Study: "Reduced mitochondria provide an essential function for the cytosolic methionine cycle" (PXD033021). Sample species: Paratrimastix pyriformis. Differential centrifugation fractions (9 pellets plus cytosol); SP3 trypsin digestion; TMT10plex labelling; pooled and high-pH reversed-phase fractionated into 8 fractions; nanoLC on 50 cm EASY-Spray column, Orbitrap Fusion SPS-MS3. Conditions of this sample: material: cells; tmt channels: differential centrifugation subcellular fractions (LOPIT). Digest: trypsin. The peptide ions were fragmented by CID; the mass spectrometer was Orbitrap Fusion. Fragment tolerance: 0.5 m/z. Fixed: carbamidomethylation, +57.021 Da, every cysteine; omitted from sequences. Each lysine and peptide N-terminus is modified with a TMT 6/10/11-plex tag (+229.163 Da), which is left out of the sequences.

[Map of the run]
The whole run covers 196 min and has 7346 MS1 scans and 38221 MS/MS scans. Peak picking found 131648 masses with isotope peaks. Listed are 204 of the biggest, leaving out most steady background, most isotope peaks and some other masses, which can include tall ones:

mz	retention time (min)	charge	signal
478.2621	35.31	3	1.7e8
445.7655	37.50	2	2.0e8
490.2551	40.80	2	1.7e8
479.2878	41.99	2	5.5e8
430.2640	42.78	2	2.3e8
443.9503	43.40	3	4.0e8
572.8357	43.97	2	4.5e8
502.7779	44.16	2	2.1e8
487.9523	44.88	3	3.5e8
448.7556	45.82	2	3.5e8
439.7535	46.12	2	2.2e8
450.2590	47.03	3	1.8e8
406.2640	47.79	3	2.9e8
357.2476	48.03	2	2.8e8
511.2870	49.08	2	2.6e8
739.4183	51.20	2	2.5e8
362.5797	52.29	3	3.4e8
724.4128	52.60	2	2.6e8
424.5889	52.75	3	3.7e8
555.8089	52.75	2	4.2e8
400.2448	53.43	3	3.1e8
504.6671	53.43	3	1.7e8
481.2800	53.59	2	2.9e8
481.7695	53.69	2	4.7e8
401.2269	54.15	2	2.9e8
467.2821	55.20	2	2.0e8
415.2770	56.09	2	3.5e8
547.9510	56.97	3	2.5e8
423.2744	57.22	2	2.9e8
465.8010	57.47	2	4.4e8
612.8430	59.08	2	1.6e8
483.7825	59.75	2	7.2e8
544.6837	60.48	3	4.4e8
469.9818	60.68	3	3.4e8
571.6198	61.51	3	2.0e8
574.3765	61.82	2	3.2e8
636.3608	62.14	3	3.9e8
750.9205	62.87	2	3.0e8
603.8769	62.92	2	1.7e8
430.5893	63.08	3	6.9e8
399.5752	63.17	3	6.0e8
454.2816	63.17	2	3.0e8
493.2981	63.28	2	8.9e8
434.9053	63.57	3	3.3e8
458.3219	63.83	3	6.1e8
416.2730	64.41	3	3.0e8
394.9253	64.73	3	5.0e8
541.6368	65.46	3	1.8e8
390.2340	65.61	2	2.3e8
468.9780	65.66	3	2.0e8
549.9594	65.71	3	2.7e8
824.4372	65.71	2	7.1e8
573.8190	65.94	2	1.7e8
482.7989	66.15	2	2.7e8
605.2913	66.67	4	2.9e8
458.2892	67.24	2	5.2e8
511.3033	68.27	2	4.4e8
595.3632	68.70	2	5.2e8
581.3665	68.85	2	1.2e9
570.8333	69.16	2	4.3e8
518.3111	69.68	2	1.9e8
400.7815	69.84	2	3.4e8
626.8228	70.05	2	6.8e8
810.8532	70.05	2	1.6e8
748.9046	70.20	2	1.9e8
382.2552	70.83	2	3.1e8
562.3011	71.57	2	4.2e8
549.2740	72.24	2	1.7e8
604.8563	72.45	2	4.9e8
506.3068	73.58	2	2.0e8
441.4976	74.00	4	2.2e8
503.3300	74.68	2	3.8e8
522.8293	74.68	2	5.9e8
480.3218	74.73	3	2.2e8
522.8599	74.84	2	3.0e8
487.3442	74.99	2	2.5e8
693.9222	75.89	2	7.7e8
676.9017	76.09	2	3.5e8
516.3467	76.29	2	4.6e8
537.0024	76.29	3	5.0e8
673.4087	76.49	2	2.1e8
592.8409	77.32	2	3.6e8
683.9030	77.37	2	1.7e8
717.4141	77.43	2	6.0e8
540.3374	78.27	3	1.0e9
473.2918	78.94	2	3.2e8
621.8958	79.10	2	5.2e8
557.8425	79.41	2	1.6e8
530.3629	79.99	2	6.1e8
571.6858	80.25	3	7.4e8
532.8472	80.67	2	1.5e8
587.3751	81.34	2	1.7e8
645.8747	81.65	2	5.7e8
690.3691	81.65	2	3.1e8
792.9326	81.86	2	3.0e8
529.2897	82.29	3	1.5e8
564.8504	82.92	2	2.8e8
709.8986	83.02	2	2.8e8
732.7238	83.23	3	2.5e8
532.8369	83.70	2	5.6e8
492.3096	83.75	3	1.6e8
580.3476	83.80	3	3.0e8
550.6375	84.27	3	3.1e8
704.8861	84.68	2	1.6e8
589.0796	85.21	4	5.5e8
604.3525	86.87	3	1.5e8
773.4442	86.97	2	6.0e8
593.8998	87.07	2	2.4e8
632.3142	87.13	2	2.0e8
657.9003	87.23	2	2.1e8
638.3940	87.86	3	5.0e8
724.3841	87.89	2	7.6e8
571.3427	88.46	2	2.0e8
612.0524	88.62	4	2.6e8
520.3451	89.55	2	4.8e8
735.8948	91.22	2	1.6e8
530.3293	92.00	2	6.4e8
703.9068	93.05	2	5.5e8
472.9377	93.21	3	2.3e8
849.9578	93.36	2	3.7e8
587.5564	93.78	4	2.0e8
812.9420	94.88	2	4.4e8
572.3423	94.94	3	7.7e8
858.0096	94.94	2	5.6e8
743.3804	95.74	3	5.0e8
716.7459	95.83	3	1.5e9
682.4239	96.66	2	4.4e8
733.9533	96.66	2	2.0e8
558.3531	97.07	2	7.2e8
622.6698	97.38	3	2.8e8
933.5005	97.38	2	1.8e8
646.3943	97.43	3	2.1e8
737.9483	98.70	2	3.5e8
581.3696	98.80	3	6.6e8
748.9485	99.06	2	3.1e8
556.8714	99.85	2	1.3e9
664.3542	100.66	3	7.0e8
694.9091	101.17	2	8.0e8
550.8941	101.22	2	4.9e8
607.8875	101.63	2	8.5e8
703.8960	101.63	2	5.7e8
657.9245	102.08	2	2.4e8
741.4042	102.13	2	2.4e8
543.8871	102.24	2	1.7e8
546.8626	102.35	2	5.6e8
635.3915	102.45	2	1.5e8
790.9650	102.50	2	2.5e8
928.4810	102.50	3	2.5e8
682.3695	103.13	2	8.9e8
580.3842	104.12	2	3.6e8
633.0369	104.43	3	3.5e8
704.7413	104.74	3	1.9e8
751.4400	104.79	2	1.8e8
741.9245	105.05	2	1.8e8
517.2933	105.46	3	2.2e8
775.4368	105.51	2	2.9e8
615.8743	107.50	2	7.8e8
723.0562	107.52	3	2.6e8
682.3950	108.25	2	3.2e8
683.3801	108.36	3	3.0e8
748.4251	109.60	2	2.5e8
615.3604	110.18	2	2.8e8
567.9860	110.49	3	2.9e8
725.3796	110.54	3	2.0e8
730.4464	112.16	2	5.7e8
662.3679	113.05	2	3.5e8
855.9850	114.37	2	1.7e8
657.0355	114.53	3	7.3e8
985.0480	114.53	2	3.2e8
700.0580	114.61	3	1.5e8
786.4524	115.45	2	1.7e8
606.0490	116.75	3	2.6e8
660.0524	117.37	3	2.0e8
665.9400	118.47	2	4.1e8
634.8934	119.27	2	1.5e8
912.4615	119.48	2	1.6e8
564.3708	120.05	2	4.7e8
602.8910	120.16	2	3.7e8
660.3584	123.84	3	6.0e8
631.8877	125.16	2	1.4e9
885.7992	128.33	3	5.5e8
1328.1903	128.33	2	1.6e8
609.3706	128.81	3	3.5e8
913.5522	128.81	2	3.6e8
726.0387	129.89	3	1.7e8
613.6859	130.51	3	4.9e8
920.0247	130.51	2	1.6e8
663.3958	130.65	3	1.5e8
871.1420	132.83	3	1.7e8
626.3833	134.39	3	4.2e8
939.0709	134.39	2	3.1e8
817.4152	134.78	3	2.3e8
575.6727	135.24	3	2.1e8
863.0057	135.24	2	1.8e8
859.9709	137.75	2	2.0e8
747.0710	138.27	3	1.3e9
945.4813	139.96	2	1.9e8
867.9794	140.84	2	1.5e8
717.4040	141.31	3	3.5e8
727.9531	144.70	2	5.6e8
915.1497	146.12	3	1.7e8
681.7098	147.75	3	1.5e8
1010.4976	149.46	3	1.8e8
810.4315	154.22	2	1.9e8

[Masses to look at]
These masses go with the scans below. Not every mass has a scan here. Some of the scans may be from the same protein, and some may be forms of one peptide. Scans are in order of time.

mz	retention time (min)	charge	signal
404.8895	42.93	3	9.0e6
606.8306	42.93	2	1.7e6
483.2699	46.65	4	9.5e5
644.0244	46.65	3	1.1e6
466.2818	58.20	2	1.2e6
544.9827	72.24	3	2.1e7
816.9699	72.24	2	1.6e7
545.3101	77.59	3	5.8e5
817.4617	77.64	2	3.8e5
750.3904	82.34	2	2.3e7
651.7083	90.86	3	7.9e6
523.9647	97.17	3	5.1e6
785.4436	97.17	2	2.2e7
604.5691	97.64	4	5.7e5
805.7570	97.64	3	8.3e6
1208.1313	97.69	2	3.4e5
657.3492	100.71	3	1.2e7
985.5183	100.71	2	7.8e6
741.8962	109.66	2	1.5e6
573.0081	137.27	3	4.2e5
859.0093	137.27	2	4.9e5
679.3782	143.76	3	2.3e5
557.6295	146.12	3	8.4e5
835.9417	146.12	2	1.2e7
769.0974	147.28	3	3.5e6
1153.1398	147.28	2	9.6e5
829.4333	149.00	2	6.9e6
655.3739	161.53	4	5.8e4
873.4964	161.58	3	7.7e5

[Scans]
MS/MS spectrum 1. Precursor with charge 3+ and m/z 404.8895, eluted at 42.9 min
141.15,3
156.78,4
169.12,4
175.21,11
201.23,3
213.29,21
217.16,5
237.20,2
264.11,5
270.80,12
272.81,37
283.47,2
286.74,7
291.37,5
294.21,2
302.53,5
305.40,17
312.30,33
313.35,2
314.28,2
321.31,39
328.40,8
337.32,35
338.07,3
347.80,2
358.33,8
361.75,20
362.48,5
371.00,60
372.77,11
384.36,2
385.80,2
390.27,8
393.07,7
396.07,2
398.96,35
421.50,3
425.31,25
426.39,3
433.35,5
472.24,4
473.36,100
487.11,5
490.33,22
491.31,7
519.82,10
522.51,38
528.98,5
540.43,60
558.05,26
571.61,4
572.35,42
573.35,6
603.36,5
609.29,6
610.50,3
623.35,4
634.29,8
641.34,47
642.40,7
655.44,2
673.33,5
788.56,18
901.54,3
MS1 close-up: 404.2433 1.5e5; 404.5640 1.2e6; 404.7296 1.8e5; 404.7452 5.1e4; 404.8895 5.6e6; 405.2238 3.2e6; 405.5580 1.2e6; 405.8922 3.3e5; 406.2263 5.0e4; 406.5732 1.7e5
Peak labels:
175.21,y_1
312.30,y_2
425.31,y_3
213.29,y_3 2+
540.43,y_4
270.80,y_4 2+
641.34,y_5
321.31,y_5 2+
371.00,y_6 2+
358.33,b_1
473.36,b_2
572.35,b_3
337.32,b_4 2+
788.56,b_5
901.54,b_6
519.82,b_7 2+
294.21,y_2-H2O
361.75,y_6-H2O 2+
655.44,b_4-H2O
328.40,b_4-H2O 2+
385.80,b_5-H2O 2+
398.96,precursor-H2O 3+
426.39,y_3 isotope
573.35,b_3 isotope
642.40,y_5 isotope
Suggested sequence: QDVTDLHR (99%)

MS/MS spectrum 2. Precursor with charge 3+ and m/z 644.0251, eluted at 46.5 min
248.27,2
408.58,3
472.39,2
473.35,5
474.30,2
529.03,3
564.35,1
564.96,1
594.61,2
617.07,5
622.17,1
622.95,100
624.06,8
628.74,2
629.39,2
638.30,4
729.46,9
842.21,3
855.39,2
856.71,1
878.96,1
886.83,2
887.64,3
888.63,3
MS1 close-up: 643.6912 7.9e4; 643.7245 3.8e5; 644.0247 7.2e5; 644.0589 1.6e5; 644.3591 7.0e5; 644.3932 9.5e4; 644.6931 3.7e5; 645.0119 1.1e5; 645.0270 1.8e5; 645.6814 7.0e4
Peak labels:
622.95,y_10 2+
408.58,b_3 2+
472.39,b_4 2+
628.74,b_7 2+
638.30,precursor-H2O 3+
Suggested sequence: KVEQLAEQM[+15.9949]HSR (95%)

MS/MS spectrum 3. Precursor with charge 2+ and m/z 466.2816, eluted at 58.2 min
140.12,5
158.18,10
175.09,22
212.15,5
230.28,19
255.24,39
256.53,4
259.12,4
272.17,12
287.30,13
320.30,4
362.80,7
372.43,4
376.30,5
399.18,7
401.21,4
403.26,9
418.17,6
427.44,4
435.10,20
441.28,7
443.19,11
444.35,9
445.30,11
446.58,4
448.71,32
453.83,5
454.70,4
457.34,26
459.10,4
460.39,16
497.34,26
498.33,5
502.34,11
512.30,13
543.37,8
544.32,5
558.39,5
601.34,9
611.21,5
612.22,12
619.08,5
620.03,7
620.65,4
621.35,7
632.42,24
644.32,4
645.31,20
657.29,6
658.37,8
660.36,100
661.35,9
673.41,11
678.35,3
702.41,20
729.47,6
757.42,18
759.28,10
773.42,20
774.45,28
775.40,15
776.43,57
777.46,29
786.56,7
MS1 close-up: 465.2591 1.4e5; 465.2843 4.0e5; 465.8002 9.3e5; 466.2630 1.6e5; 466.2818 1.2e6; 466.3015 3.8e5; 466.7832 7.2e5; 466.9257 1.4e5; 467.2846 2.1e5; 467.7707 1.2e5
Peak labels: no ion series assigned
Suggested sequence: none found

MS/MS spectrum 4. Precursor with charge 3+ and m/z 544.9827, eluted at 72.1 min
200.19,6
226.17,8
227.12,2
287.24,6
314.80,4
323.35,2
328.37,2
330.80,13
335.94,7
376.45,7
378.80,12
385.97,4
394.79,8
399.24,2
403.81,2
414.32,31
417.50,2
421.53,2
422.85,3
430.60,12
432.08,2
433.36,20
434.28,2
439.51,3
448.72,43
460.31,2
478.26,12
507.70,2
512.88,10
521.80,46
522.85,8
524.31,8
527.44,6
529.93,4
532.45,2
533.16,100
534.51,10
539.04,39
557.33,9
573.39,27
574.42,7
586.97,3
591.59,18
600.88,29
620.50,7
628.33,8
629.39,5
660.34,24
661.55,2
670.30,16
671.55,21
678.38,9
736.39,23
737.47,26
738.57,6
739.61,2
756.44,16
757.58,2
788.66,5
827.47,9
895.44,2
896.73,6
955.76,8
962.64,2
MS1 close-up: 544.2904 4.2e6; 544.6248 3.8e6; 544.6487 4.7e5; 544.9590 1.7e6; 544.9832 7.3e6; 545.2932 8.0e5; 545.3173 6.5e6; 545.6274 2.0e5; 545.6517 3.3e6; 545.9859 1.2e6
Peak labels:
433.36,y_2
534.51,y_3
678.38,y_5
403.81,y_6 2+
557.33,b_3
628.33,b_4
756.44,b_5
378.80,b_5 2+
827.47,b_6
414.32,b_6 2+
478.26,b_7 2+
521.80,b_8 2+
600.88,b_10 2+
573.39,y_4-H2O
660.34,y_5-H2O
512.88,b_8-H2O 2+
434.28,y_2 isotope
757.58,b_5 isotope
Suggested sequence: DVIAQAQSGTGK (99%)

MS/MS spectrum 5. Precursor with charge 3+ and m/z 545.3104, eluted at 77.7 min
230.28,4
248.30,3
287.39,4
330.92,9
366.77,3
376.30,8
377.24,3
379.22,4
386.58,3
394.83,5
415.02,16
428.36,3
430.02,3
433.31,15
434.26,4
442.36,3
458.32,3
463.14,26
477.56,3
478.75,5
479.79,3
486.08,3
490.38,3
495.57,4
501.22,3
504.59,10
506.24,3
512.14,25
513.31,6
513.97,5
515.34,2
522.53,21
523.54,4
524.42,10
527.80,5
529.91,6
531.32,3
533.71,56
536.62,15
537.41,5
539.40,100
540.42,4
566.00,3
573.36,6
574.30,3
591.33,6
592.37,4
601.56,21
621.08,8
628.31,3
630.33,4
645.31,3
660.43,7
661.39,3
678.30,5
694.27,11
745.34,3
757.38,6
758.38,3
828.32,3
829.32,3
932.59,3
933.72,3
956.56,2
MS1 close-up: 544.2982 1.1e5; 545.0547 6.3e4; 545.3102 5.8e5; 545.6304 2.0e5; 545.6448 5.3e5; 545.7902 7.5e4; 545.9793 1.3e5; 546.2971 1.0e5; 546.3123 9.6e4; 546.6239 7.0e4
Compared with scan 4, the neutral mass is about 0.98 Da heavier. Shared peaks include that scan's b_4, y_2 and y_5.
Peak labels:
376.30,y_1
433.31,y_2
591.33,y_4
678.30,y_5
628.31,b_4
757.38,b_5
828.32,b_6
415.02,b_6 2+
956.56,b_7
522.53,b_8 2+
601.56,b_10 2+
573.36,y_4-H2O
660.43,y_5-H2O
377.24,y_1 isotope
434.26,y_2 isotope
758.38,b_5 isotope
Suggested sequence: DVIAQ[+0.9840]AQSGTGK (98%)

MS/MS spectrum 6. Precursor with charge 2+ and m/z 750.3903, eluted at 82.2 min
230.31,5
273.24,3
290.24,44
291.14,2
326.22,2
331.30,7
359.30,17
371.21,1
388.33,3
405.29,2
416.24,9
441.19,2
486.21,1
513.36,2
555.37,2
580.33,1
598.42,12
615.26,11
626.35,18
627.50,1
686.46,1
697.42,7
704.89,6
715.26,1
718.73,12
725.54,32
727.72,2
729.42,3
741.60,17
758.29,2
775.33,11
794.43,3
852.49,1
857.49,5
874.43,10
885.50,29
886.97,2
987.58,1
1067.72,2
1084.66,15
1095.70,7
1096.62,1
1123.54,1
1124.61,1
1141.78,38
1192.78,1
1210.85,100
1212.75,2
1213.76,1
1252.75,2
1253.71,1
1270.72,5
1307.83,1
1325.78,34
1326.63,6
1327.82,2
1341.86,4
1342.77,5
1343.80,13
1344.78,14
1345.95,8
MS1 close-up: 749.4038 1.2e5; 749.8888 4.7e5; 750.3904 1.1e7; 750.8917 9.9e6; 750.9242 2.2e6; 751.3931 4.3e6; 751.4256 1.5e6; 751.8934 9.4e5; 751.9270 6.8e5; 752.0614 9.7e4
Peak labels:
290.24,y_2
405.29,y_3
615.26,y_5
775.33,y_6
874.43,y_7
1084.66,y_9
1141.78,y_10
359.30,b_1
416.24,b_2
513.36,b_3
626.35,b_4
725.54,b_5
885.50,b_6
1095.70,b_8
1210.85,b_9
1325.78,b_10
273.24,y_2-NH3
331.30,a_1
697.42,a_5
598.42,a_4 or y_5-NH3
741.60,precursor-H2O 2+
627.50,b_4 isotope
1096.62,b_8 isotope
1326.63,b_10 isotope
Suggested sequence: EGPIVCPIDDR (99%)

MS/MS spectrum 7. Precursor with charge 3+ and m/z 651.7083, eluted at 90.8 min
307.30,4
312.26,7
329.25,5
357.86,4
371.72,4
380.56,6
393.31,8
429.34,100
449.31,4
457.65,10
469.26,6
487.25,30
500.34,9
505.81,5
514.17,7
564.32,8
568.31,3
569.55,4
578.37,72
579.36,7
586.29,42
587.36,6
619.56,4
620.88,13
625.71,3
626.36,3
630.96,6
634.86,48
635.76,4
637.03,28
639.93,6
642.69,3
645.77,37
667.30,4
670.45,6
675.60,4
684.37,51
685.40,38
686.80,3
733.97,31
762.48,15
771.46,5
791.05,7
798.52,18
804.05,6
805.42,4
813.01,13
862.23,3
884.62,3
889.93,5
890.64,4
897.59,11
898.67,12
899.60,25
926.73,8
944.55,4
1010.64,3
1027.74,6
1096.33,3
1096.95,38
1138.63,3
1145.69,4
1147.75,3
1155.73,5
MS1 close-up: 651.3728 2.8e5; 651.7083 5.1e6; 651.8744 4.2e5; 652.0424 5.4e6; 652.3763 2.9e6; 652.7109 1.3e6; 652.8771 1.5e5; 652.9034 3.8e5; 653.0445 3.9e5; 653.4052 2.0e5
Peak labels:
329.25,y_3
487.25,y_5
586.29,y_6
798.52,y_8
926.73,y_9
1096.95,y_11
1027.74,b_7
1155.73,b_8
578.37,b_8 2+
634.86,b_9 2+
684.37,b_10 2+
733.97,b_11 2+
762.48,b_12 2+
813.01,b_13 2+
469.26,y_5-H2O
568.31,y_6-H2O
897.59,b_6-NH3
1010.64,b_7-NH3
429.34,a_2 or b_5 2+
645.77,precursor-H2O 3+
587.36,y_6 isotope
Suggested sequence: NLREDGIQIVVGTPGR (99%)

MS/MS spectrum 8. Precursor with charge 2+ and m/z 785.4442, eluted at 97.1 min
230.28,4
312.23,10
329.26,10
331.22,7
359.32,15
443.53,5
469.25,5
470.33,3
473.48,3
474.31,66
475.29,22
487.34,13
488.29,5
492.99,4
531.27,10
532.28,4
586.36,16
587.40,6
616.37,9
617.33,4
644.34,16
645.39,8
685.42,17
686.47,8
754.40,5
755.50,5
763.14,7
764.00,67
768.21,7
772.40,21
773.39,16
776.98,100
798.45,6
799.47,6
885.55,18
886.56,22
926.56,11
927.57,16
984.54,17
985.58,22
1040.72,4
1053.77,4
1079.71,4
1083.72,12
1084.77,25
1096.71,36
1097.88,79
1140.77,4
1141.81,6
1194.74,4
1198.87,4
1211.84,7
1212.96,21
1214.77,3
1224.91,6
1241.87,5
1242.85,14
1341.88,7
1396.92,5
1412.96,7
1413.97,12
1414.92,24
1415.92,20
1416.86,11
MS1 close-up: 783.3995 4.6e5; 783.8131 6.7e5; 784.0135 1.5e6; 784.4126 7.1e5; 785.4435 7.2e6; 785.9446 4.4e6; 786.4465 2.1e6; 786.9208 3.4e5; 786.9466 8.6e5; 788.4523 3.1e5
Relative to scan 7, the neutral mass is about 383.23 Da lighter. The peaks in common include scan 7's y_3, y_5, y_6, y_8, y_9 and y_11. Shifted by that mass: scan 7's b_7 to 644.34 (b_4 here), b_8 to 772.40 (b_5 here).
Peak labels:
329.26,y_3
487.34,y_5
586.36,y_6
685.42,y_7
798.45,y_8
926.56,y_9
1096.71,y_11
1211.84,y_12
359.32,b_1
474.31,b_2
531.27,b_3
644.34,b_4
772.40,b_5
885.55,b_6
984.54,b_7
1083.72,b_8
1140.77,b_9
1241.87,b_10
312.23,y_3-NH3
469.25,y_5-H2O
1079.71,y_11-NH3
1194.74,y_12-NH3
754.40,b_5-H2O
331.22,a_1
616.37,a_4
475.29,b_2 isotope
488.29,y_5 isotope
532.28,b_3 isotope
587.40,y_6 isotope
645.39,b_4 isotope
686.47,y_7 isotope
Suggested sequence: EDGIQIVVGTPGR (99%)

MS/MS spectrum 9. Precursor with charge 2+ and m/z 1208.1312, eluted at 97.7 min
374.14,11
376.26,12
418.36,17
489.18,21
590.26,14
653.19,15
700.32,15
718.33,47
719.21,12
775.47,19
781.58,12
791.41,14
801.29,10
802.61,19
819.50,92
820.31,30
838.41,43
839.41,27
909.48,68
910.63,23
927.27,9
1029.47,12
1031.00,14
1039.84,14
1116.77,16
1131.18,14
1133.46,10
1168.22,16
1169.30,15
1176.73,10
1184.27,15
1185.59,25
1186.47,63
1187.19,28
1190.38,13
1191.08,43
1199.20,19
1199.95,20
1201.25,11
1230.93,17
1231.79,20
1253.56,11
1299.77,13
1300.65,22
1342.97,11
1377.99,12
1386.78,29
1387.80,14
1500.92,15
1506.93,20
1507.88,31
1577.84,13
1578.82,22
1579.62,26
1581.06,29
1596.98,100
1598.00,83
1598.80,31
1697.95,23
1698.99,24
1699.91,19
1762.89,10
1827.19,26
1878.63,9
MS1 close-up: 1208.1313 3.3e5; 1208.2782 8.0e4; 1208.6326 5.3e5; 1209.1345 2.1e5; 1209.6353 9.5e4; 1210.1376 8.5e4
Peak labels:
376.26,y_1
653.19,y_3
781.58,y_4
838.41,y_5
909.48,y_6
1185.59,y_8
1299.77,y_9
1386.78,y_10
1596.98,y_12
1697.95,y_13
418.36,b_2
489.18,b_3
590.26,b_4
718.33,b_5
819.50,b_6
1029.47,b_8
1116.77,b_9
1377.99,b_11
1506.93,b_12
1577.84,b_13
1762.89,b_15
1578.82,y_12-H2O
700.32,b_5-H2O
801.29,b_6-H2O
802.61,b_6-NH3
791.41,a_6
1199.20,precursor-H2O 2+
1199.95,precursor-NH3 2+
719.21,b_5 isotope
820.31,b_6 isotope
839.41,y_5 isotope
910.63,y_6 isotope
1387.80,y_10 isotope
1598.00,y_12 isotope
1698.99,y_13 isotope
Suggested sequence: STATQTPLSNFEAGQNYK (99%)

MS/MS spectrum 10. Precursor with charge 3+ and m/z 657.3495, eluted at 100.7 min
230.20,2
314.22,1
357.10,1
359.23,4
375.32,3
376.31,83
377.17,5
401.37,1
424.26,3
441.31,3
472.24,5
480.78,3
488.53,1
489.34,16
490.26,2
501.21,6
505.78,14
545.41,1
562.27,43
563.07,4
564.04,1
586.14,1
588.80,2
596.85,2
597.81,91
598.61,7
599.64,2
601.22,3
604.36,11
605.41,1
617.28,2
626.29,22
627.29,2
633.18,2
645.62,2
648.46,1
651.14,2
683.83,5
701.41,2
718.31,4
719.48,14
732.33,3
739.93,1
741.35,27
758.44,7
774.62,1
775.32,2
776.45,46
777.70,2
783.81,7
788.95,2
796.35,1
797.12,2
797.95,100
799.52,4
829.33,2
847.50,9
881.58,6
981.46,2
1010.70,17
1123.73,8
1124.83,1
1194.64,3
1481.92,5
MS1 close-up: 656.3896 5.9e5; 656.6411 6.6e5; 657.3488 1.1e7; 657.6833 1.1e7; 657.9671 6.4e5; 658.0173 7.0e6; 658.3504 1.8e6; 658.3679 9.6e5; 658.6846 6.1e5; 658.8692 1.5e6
Peak labels:
376.31,y_1
489.34,y_2
604.36,y_3
719.48,y_4
776.45,y_5
847.50,y_6
424.26,y_6 2+
480.78,y_7 2+
501.21,b_3
718.31,b_5
881.58,b_6
1010.70,b_7
505.78,b_7 2+
1123.73,b_8
562.27,b_8 2+
1194.64,b_9
597.81,b_9 2+
626.29,b_10 2+
683.83,b_11 2+
1481.92,b_12
741.35,b_12 2+
797.95,b_13 2+
359.23,y_1-NH3
758.44,y_5-H2O
588.80,b_9-H2O 2+
732.33,b_12-H2O 2+
788.95,b_13-H2O 2+
377.17,y_1 isotope
490.26,y_2 isotope
605.41,y_3 isotope
1124.83,b_8 isotope
Suggested sequence: ATVCGYELAGDDIK (99%)

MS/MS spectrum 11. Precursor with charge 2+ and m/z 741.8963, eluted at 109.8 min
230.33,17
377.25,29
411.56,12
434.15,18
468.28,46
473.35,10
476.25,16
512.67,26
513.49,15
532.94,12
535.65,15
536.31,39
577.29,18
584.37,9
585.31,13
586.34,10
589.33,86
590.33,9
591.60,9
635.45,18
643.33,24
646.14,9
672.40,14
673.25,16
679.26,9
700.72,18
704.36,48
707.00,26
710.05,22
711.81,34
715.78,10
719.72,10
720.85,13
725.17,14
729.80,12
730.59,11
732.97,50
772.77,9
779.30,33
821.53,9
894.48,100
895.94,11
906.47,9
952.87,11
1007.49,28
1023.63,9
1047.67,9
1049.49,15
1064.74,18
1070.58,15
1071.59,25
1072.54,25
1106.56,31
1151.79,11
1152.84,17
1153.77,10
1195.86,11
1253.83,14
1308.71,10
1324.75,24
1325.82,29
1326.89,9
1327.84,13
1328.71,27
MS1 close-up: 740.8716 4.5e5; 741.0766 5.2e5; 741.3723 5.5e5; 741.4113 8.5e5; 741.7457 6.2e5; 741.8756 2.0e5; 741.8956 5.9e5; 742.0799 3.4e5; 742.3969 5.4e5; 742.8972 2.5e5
Peak labels:
589.33,y_5
704.36,y_6
906.47,y_8
1007.49,y_9
1106.56,y_10
377.25,b_1
476.25,b_2
577.29,b_3
779.30,b_5
894.48,b_6
1308.71,b_10
732.97,precursor-H2O 2+
590.33,y_5 isotope
Suggested sequence: FVTSDDVAMLR (99%)

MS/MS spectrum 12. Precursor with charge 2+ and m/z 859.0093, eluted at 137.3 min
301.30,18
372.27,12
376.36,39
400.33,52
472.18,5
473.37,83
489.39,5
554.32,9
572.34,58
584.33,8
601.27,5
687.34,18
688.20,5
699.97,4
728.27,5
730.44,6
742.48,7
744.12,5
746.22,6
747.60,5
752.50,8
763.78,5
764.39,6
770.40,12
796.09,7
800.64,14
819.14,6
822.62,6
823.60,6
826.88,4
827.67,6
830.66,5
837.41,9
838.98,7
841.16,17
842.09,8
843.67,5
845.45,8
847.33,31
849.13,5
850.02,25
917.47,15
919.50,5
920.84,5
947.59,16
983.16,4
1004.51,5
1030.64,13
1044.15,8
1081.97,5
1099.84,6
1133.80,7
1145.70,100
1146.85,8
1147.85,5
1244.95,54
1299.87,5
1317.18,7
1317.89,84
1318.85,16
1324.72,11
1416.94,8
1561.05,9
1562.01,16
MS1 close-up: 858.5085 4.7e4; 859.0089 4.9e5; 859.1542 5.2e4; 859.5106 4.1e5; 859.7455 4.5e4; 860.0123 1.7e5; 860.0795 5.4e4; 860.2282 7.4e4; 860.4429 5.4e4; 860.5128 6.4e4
Peak labels:
376.36,y_1
473.37,y_2
572.34,y_3
687.34,y_4
800.64,y_5
947.59,y_6
1133.80,y_7
1317.89,y_9
1416.94,y_10
301.30,b_1
400.33,b_2
584.33,b_4
770.40,b_5
917.47,b_6
1030.64,b_7
1145.70,b_8
1244.95,b_9
554.32,y_3-H2O
1299.87,y_9-H2O
752.50,b_5-H2O
372.27,a_2
742.48,a_5
850.02,precursor-H2O 2+
688.20,y_4 isotope
1146.85,b_8 isotope
1318.85,y_9 isotope
Suggested sequence: AVPSWFIDVPK (99%)

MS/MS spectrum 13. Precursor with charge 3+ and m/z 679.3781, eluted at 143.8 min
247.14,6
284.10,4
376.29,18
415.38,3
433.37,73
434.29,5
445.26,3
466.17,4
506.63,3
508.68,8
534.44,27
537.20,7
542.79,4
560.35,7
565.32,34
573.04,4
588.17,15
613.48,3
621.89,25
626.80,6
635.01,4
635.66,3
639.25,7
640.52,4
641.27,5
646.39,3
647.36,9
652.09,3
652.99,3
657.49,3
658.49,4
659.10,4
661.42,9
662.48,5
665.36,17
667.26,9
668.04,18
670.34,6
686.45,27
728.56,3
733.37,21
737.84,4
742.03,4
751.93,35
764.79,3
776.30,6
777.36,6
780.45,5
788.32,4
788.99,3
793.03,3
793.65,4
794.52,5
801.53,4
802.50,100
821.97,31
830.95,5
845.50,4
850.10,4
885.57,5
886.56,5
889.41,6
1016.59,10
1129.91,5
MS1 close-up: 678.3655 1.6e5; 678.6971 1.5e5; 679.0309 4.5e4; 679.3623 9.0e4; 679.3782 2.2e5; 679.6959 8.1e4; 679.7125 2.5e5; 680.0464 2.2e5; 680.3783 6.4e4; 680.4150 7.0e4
Peak labels:
376.29,y_1
433.37,y_2
534.44,y_3
665.36,y_4
794.52,y_5
733.37,b_5
1016.59,b_8
508.68,b_8 2+
565.32,b_9 2+
621.89,b_10 2+
686.45,b_11 2+
751.93,b_12 2+
802.50,b_13 2+
830.95,b_14 2+
647.36,y_4-H2O
821.97,b_14-H2O 2+
434.29,y_2 isotope
Suggested sequence: LSATMPADILEMTGK (99%)

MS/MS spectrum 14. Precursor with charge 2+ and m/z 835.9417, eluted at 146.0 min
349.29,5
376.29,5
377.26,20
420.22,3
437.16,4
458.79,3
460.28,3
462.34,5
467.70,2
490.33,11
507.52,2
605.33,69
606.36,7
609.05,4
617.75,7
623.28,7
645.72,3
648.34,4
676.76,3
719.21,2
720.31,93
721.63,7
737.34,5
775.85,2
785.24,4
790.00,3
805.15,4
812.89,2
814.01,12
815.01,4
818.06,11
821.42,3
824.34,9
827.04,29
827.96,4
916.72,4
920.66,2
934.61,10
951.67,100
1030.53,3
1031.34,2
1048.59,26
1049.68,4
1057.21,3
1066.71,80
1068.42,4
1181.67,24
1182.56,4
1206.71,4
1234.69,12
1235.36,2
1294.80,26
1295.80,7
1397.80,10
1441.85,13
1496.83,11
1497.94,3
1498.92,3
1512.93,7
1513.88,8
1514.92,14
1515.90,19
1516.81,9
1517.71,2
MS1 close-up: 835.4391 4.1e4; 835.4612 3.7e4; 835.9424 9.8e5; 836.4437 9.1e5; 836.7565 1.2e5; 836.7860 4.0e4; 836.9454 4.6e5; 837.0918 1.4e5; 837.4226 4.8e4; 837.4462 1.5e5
Peak labels:
437.16,y_3
623.28,y_4
737.34,y_5
951.67,y_7
1066.71,y_8
1181.67,y_9
1294.80,y_10
377.26,b_1
490.33,b_2
720.31,b_4
934.61,b_6
1048.59,b_7
1234.69,b_8
1397.80,b_9
1496.83,b_10
821.42,y_6-NH3
1030.53,b_7-H2O
349.29,a_1
462.34,a_2
1206.71,a_8
605.33,b_3 or y_4-H2O
827.04,precursor-H2O 2+
1031.34,b_7-H2O isotope
1049.68,b_7 isotope
1182.56,y_9 isotope
1295.80,y_10 isotope
1497.94,b_10 isotope
Suggested sequence: FIDDLTNWYVR (99%)

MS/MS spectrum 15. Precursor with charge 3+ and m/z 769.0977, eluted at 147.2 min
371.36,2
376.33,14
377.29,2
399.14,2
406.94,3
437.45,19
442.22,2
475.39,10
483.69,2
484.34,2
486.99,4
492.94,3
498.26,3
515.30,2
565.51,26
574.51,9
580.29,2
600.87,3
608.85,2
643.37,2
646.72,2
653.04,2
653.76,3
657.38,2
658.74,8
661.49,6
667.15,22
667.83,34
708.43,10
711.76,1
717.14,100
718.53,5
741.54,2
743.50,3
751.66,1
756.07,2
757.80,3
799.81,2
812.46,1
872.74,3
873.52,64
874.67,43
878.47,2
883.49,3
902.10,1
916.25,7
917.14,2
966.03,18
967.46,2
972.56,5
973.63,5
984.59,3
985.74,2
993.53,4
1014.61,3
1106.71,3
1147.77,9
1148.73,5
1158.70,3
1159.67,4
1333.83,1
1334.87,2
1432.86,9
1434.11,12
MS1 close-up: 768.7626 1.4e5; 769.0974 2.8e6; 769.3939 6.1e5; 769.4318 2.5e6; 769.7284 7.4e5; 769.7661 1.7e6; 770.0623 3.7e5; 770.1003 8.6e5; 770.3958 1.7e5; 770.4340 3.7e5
Peak labels:
376.33,y_1
475.39,y_2
873.52,y_5
437.45,y_5 2+
972.56,y_6
486.99,y_6 2+
1158.70,y_7
883.49,b_7
984.59,b_8
492.94,b_8 2+
1147.77,b_9
574.51,b_9 2+
1333.83,b_10
667.83,b_10 2+
1432.86,b_11
717.14,b_11 2+
916.25,b_14 2+
565.51,b_9-H2O 2+
377.29,y_1 isotope
874.67,y_5 isotope
985.74,b_8 isotope
1148.73,b_9 isotope
Suggested sequence: LVANNAATYWVPDWVK (99%)

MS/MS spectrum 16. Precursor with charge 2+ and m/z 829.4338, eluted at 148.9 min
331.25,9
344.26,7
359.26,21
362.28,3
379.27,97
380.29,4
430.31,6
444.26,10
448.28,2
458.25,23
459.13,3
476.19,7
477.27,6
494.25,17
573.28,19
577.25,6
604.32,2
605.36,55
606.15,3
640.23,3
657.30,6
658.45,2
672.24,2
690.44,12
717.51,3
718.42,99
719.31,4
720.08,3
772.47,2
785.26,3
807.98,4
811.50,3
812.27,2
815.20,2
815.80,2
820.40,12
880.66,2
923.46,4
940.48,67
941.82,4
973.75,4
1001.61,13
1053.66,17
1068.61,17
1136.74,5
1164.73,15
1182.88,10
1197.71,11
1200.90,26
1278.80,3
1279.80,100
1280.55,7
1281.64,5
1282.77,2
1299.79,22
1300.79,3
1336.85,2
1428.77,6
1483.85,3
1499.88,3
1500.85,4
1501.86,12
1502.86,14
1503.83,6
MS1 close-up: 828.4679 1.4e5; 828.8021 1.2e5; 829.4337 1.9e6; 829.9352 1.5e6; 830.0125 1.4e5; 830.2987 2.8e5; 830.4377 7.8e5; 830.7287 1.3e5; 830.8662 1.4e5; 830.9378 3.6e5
Peak labels:
379.27,y_3
494.25,y_4
657.30,y_5
940.48,y_7
1053.66,y_8
1200.90,y_9
1299.79,y_10
359.26,b_1
458.25,b_2
605.36,b_3
718.42,b_4
815.80,b_5
1001.61,b_6
1164.73,b_7
1279.80,b_8
1336.85,b_9
1483.85,b_10
362.28,y_3-NH3
476.19,y_4-H2O
640.23,y_5-NH3
923.46,y_7-NH3
331.25,a_1
430.31,a_2
690.44,a_4
1136.74,a_7
820.40,precursor-H2O 2+
380.29,y_3 isotope
459.13,b_2 isotope
658.45,y_5 isotope
719.31,b_4 isotope
1300.79,y_10 isotope
Suggested sequence: EVFLPWYN[+0.9840]GFR (99%)

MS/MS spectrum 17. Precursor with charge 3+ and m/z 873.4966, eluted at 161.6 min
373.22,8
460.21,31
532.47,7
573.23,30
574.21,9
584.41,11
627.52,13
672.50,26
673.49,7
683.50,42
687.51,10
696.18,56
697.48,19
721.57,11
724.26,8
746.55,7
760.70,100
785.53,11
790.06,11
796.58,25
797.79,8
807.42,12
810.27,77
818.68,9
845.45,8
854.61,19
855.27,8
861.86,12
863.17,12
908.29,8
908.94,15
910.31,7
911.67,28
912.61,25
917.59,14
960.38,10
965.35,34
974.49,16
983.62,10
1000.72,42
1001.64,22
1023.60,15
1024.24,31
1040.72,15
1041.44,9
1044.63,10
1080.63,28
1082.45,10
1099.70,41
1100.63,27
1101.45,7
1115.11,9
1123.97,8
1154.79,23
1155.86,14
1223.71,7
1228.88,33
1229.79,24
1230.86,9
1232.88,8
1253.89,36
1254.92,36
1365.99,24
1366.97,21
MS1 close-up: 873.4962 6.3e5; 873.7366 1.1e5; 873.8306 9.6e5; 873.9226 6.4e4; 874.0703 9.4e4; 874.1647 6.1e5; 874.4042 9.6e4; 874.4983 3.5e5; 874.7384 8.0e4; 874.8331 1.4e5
Peak labels:
373.22,y_3
460.21,y_4
573.23,y_5
672.50,y_6
785.53,y_7
1000.72,y_9
1099.70,y_10
1228.88,y_11
1365.99,y_12
683.50,y_12 2+
790.06,y_14 2+
1082.45,y_19 2+
584.41,b_3
697.48,b_4
796.58,b_5
911.67,b_6
1040.72,b_7
1154.79,b_8
1253.89,b_9
696.18,b_10 2+
760.70,b_11 2+
810.27,b_12 2+
917.59,b_14 2+
974.49,b_15 2+
1123.97,b_18 2+
983.62,y_9-NH3
724.26,y_13-H2O 2+
845.45,y_15-H2O 2+
965.35,b_15-H2O 2+
854.61,y_15 2+ or y_8-H2O
1023.60,b_16 2+ or b_7-NH3
574.21,y_5 isotope
673.49,y_6 isotope
1001.64,y_9 isotope
1100.63,y_10 isotope
1155.86,b_8 isotope
1229.79,y_11 isotope
1254.92,b_9 isotope
1366.97,y_12 isotope
Suggested sequence: LLQLVDENVHEVQSLVLSPTR (99%)

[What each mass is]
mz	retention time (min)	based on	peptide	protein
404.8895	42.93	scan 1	QDVTDLHR	isoleucine--tRNA ligase (A0ABQ8UWE3)
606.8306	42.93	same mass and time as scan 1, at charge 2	QDVTDLHR	isoleucine--tRNA ligase (A0ABQ8UWE3)
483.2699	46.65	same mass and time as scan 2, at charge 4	KVEQLAEQM[+15.9949]HSR	RNA helicase (A0ABQ8UPS0)
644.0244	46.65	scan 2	KVEQLAEQM[+15.9949]HSR	RNA helicase (A0ABQ8UPS0)
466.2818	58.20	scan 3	unknown	-
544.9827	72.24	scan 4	DVIAQAQSGTGK	RNA helicase (A0ABQ8UPS0)
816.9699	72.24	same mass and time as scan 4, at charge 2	DVIAQAQSGTGK	RNA helicase (A0ABQ8UPS0)
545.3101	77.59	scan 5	DVIAQ[+0.9840]AQSGTGK	RNA helicase (A0ABQ8UPS0)
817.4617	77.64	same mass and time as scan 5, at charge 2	DVIAQ[+0.9840]AQSGTGK	RNA helicase (A0ABQ8UPS0)
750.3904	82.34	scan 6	EGPIVCPIDDR	isoleucine--tRNA ligase (A0ABQ8UWE3)
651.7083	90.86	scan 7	NLREDGIQIVVGTPGR	RNA helicase (A0ABQ8UPS0)
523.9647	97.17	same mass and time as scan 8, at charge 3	EDGIQIVVGTPGR	RNA helicase (A0ABQ8UPS0)
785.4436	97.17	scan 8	EDGIQIVVGTPGR	RNA helicase (A0ABQ8UPS0)
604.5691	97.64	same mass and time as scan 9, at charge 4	STATQTPLSNFEAGQNYK	isoleucine--tRNA ligase (A0ABQ8UWE3)
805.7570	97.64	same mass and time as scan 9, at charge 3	STATQTPLSNFEAGQNYK	isoleucine--tRNA ligase (A0ABQ8UWE3)
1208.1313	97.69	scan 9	STATQTPLSNFEAGQNYK	isoleucine--tRNA ligase (A0ABQ8UWE3)
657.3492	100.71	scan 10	ATVCGYELAGDDIK	isoleucine--tRNA ligase (A0ABQ8UWE3)
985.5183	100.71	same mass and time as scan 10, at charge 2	ATVCGYELAGDDIK	isoleucine--tRNA ligase (A0ABQ8UWE3)
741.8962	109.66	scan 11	FVTSDDVAMLR	RNA helicase (A0ABQ8UPS0)
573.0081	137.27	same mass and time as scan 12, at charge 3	AVPSWFIDVPK	isoleucine--tRNA ligase (A0ABQ8UWE3)
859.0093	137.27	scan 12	AVPSWFIDVPK	isoleucine--tRNA ligase (A0ABQ8UWE3)
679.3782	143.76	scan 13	LSATMPADILEMTGK	RNA helicase (A0ABQ8UPS0)
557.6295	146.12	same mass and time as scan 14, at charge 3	FIDDLTNWYVR	isoleucine--tRNA ligase (A0ABQ8UWE3)
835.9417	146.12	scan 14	FIDDLTNWYVR	isoleucine--tRNA ligase (A0ABQ8UWE3)
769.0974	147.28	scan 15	LVANNAATYWVPDWVK	isoleucine--tRNA ligase (A0ABQ8UWE3)
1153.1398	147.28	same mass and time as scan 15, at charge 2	LVANNAATYWVPDWVK	isoleucine--tRNA ligase (A0ABQ8UWE3)
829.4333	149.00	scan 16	EVFLPWYN[+0.9840]GFR	isoleucine--tRNA ligase (A0ABQ8UWE3)
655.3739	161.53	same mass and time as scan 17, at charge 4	LLQLVDENVHEVQSLVLSPTR	RNA helicase (A0ABQ8UPS0)
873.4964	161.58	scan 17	LLQLVDENVHEVQSLVLSPTR	RNA helicase (A0ABQ8UPS0)

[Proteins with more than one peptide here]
- Scans 1, 6, 9, 10, 12, 14, 15 and 16: 8 peptides of isoleucine--tRNA ligase (PAPYR_809, A0ABQ8UWE3). These scans cover residues 185-202, 346-356, 412-422, 427-442, 495-502, 653-663, 727-737 and 863-876 of its 1092 residues.
- Scans 2, 4, 5, 7, 8, 11, 13 and 17: 7 peptides of RNA helicase (PAPYR_2619, A0ABQ8UPS0). These scans cover residues 73-84, 92-112, 148-163, 214-228, 286-297 and 377-387 of its 409 residues.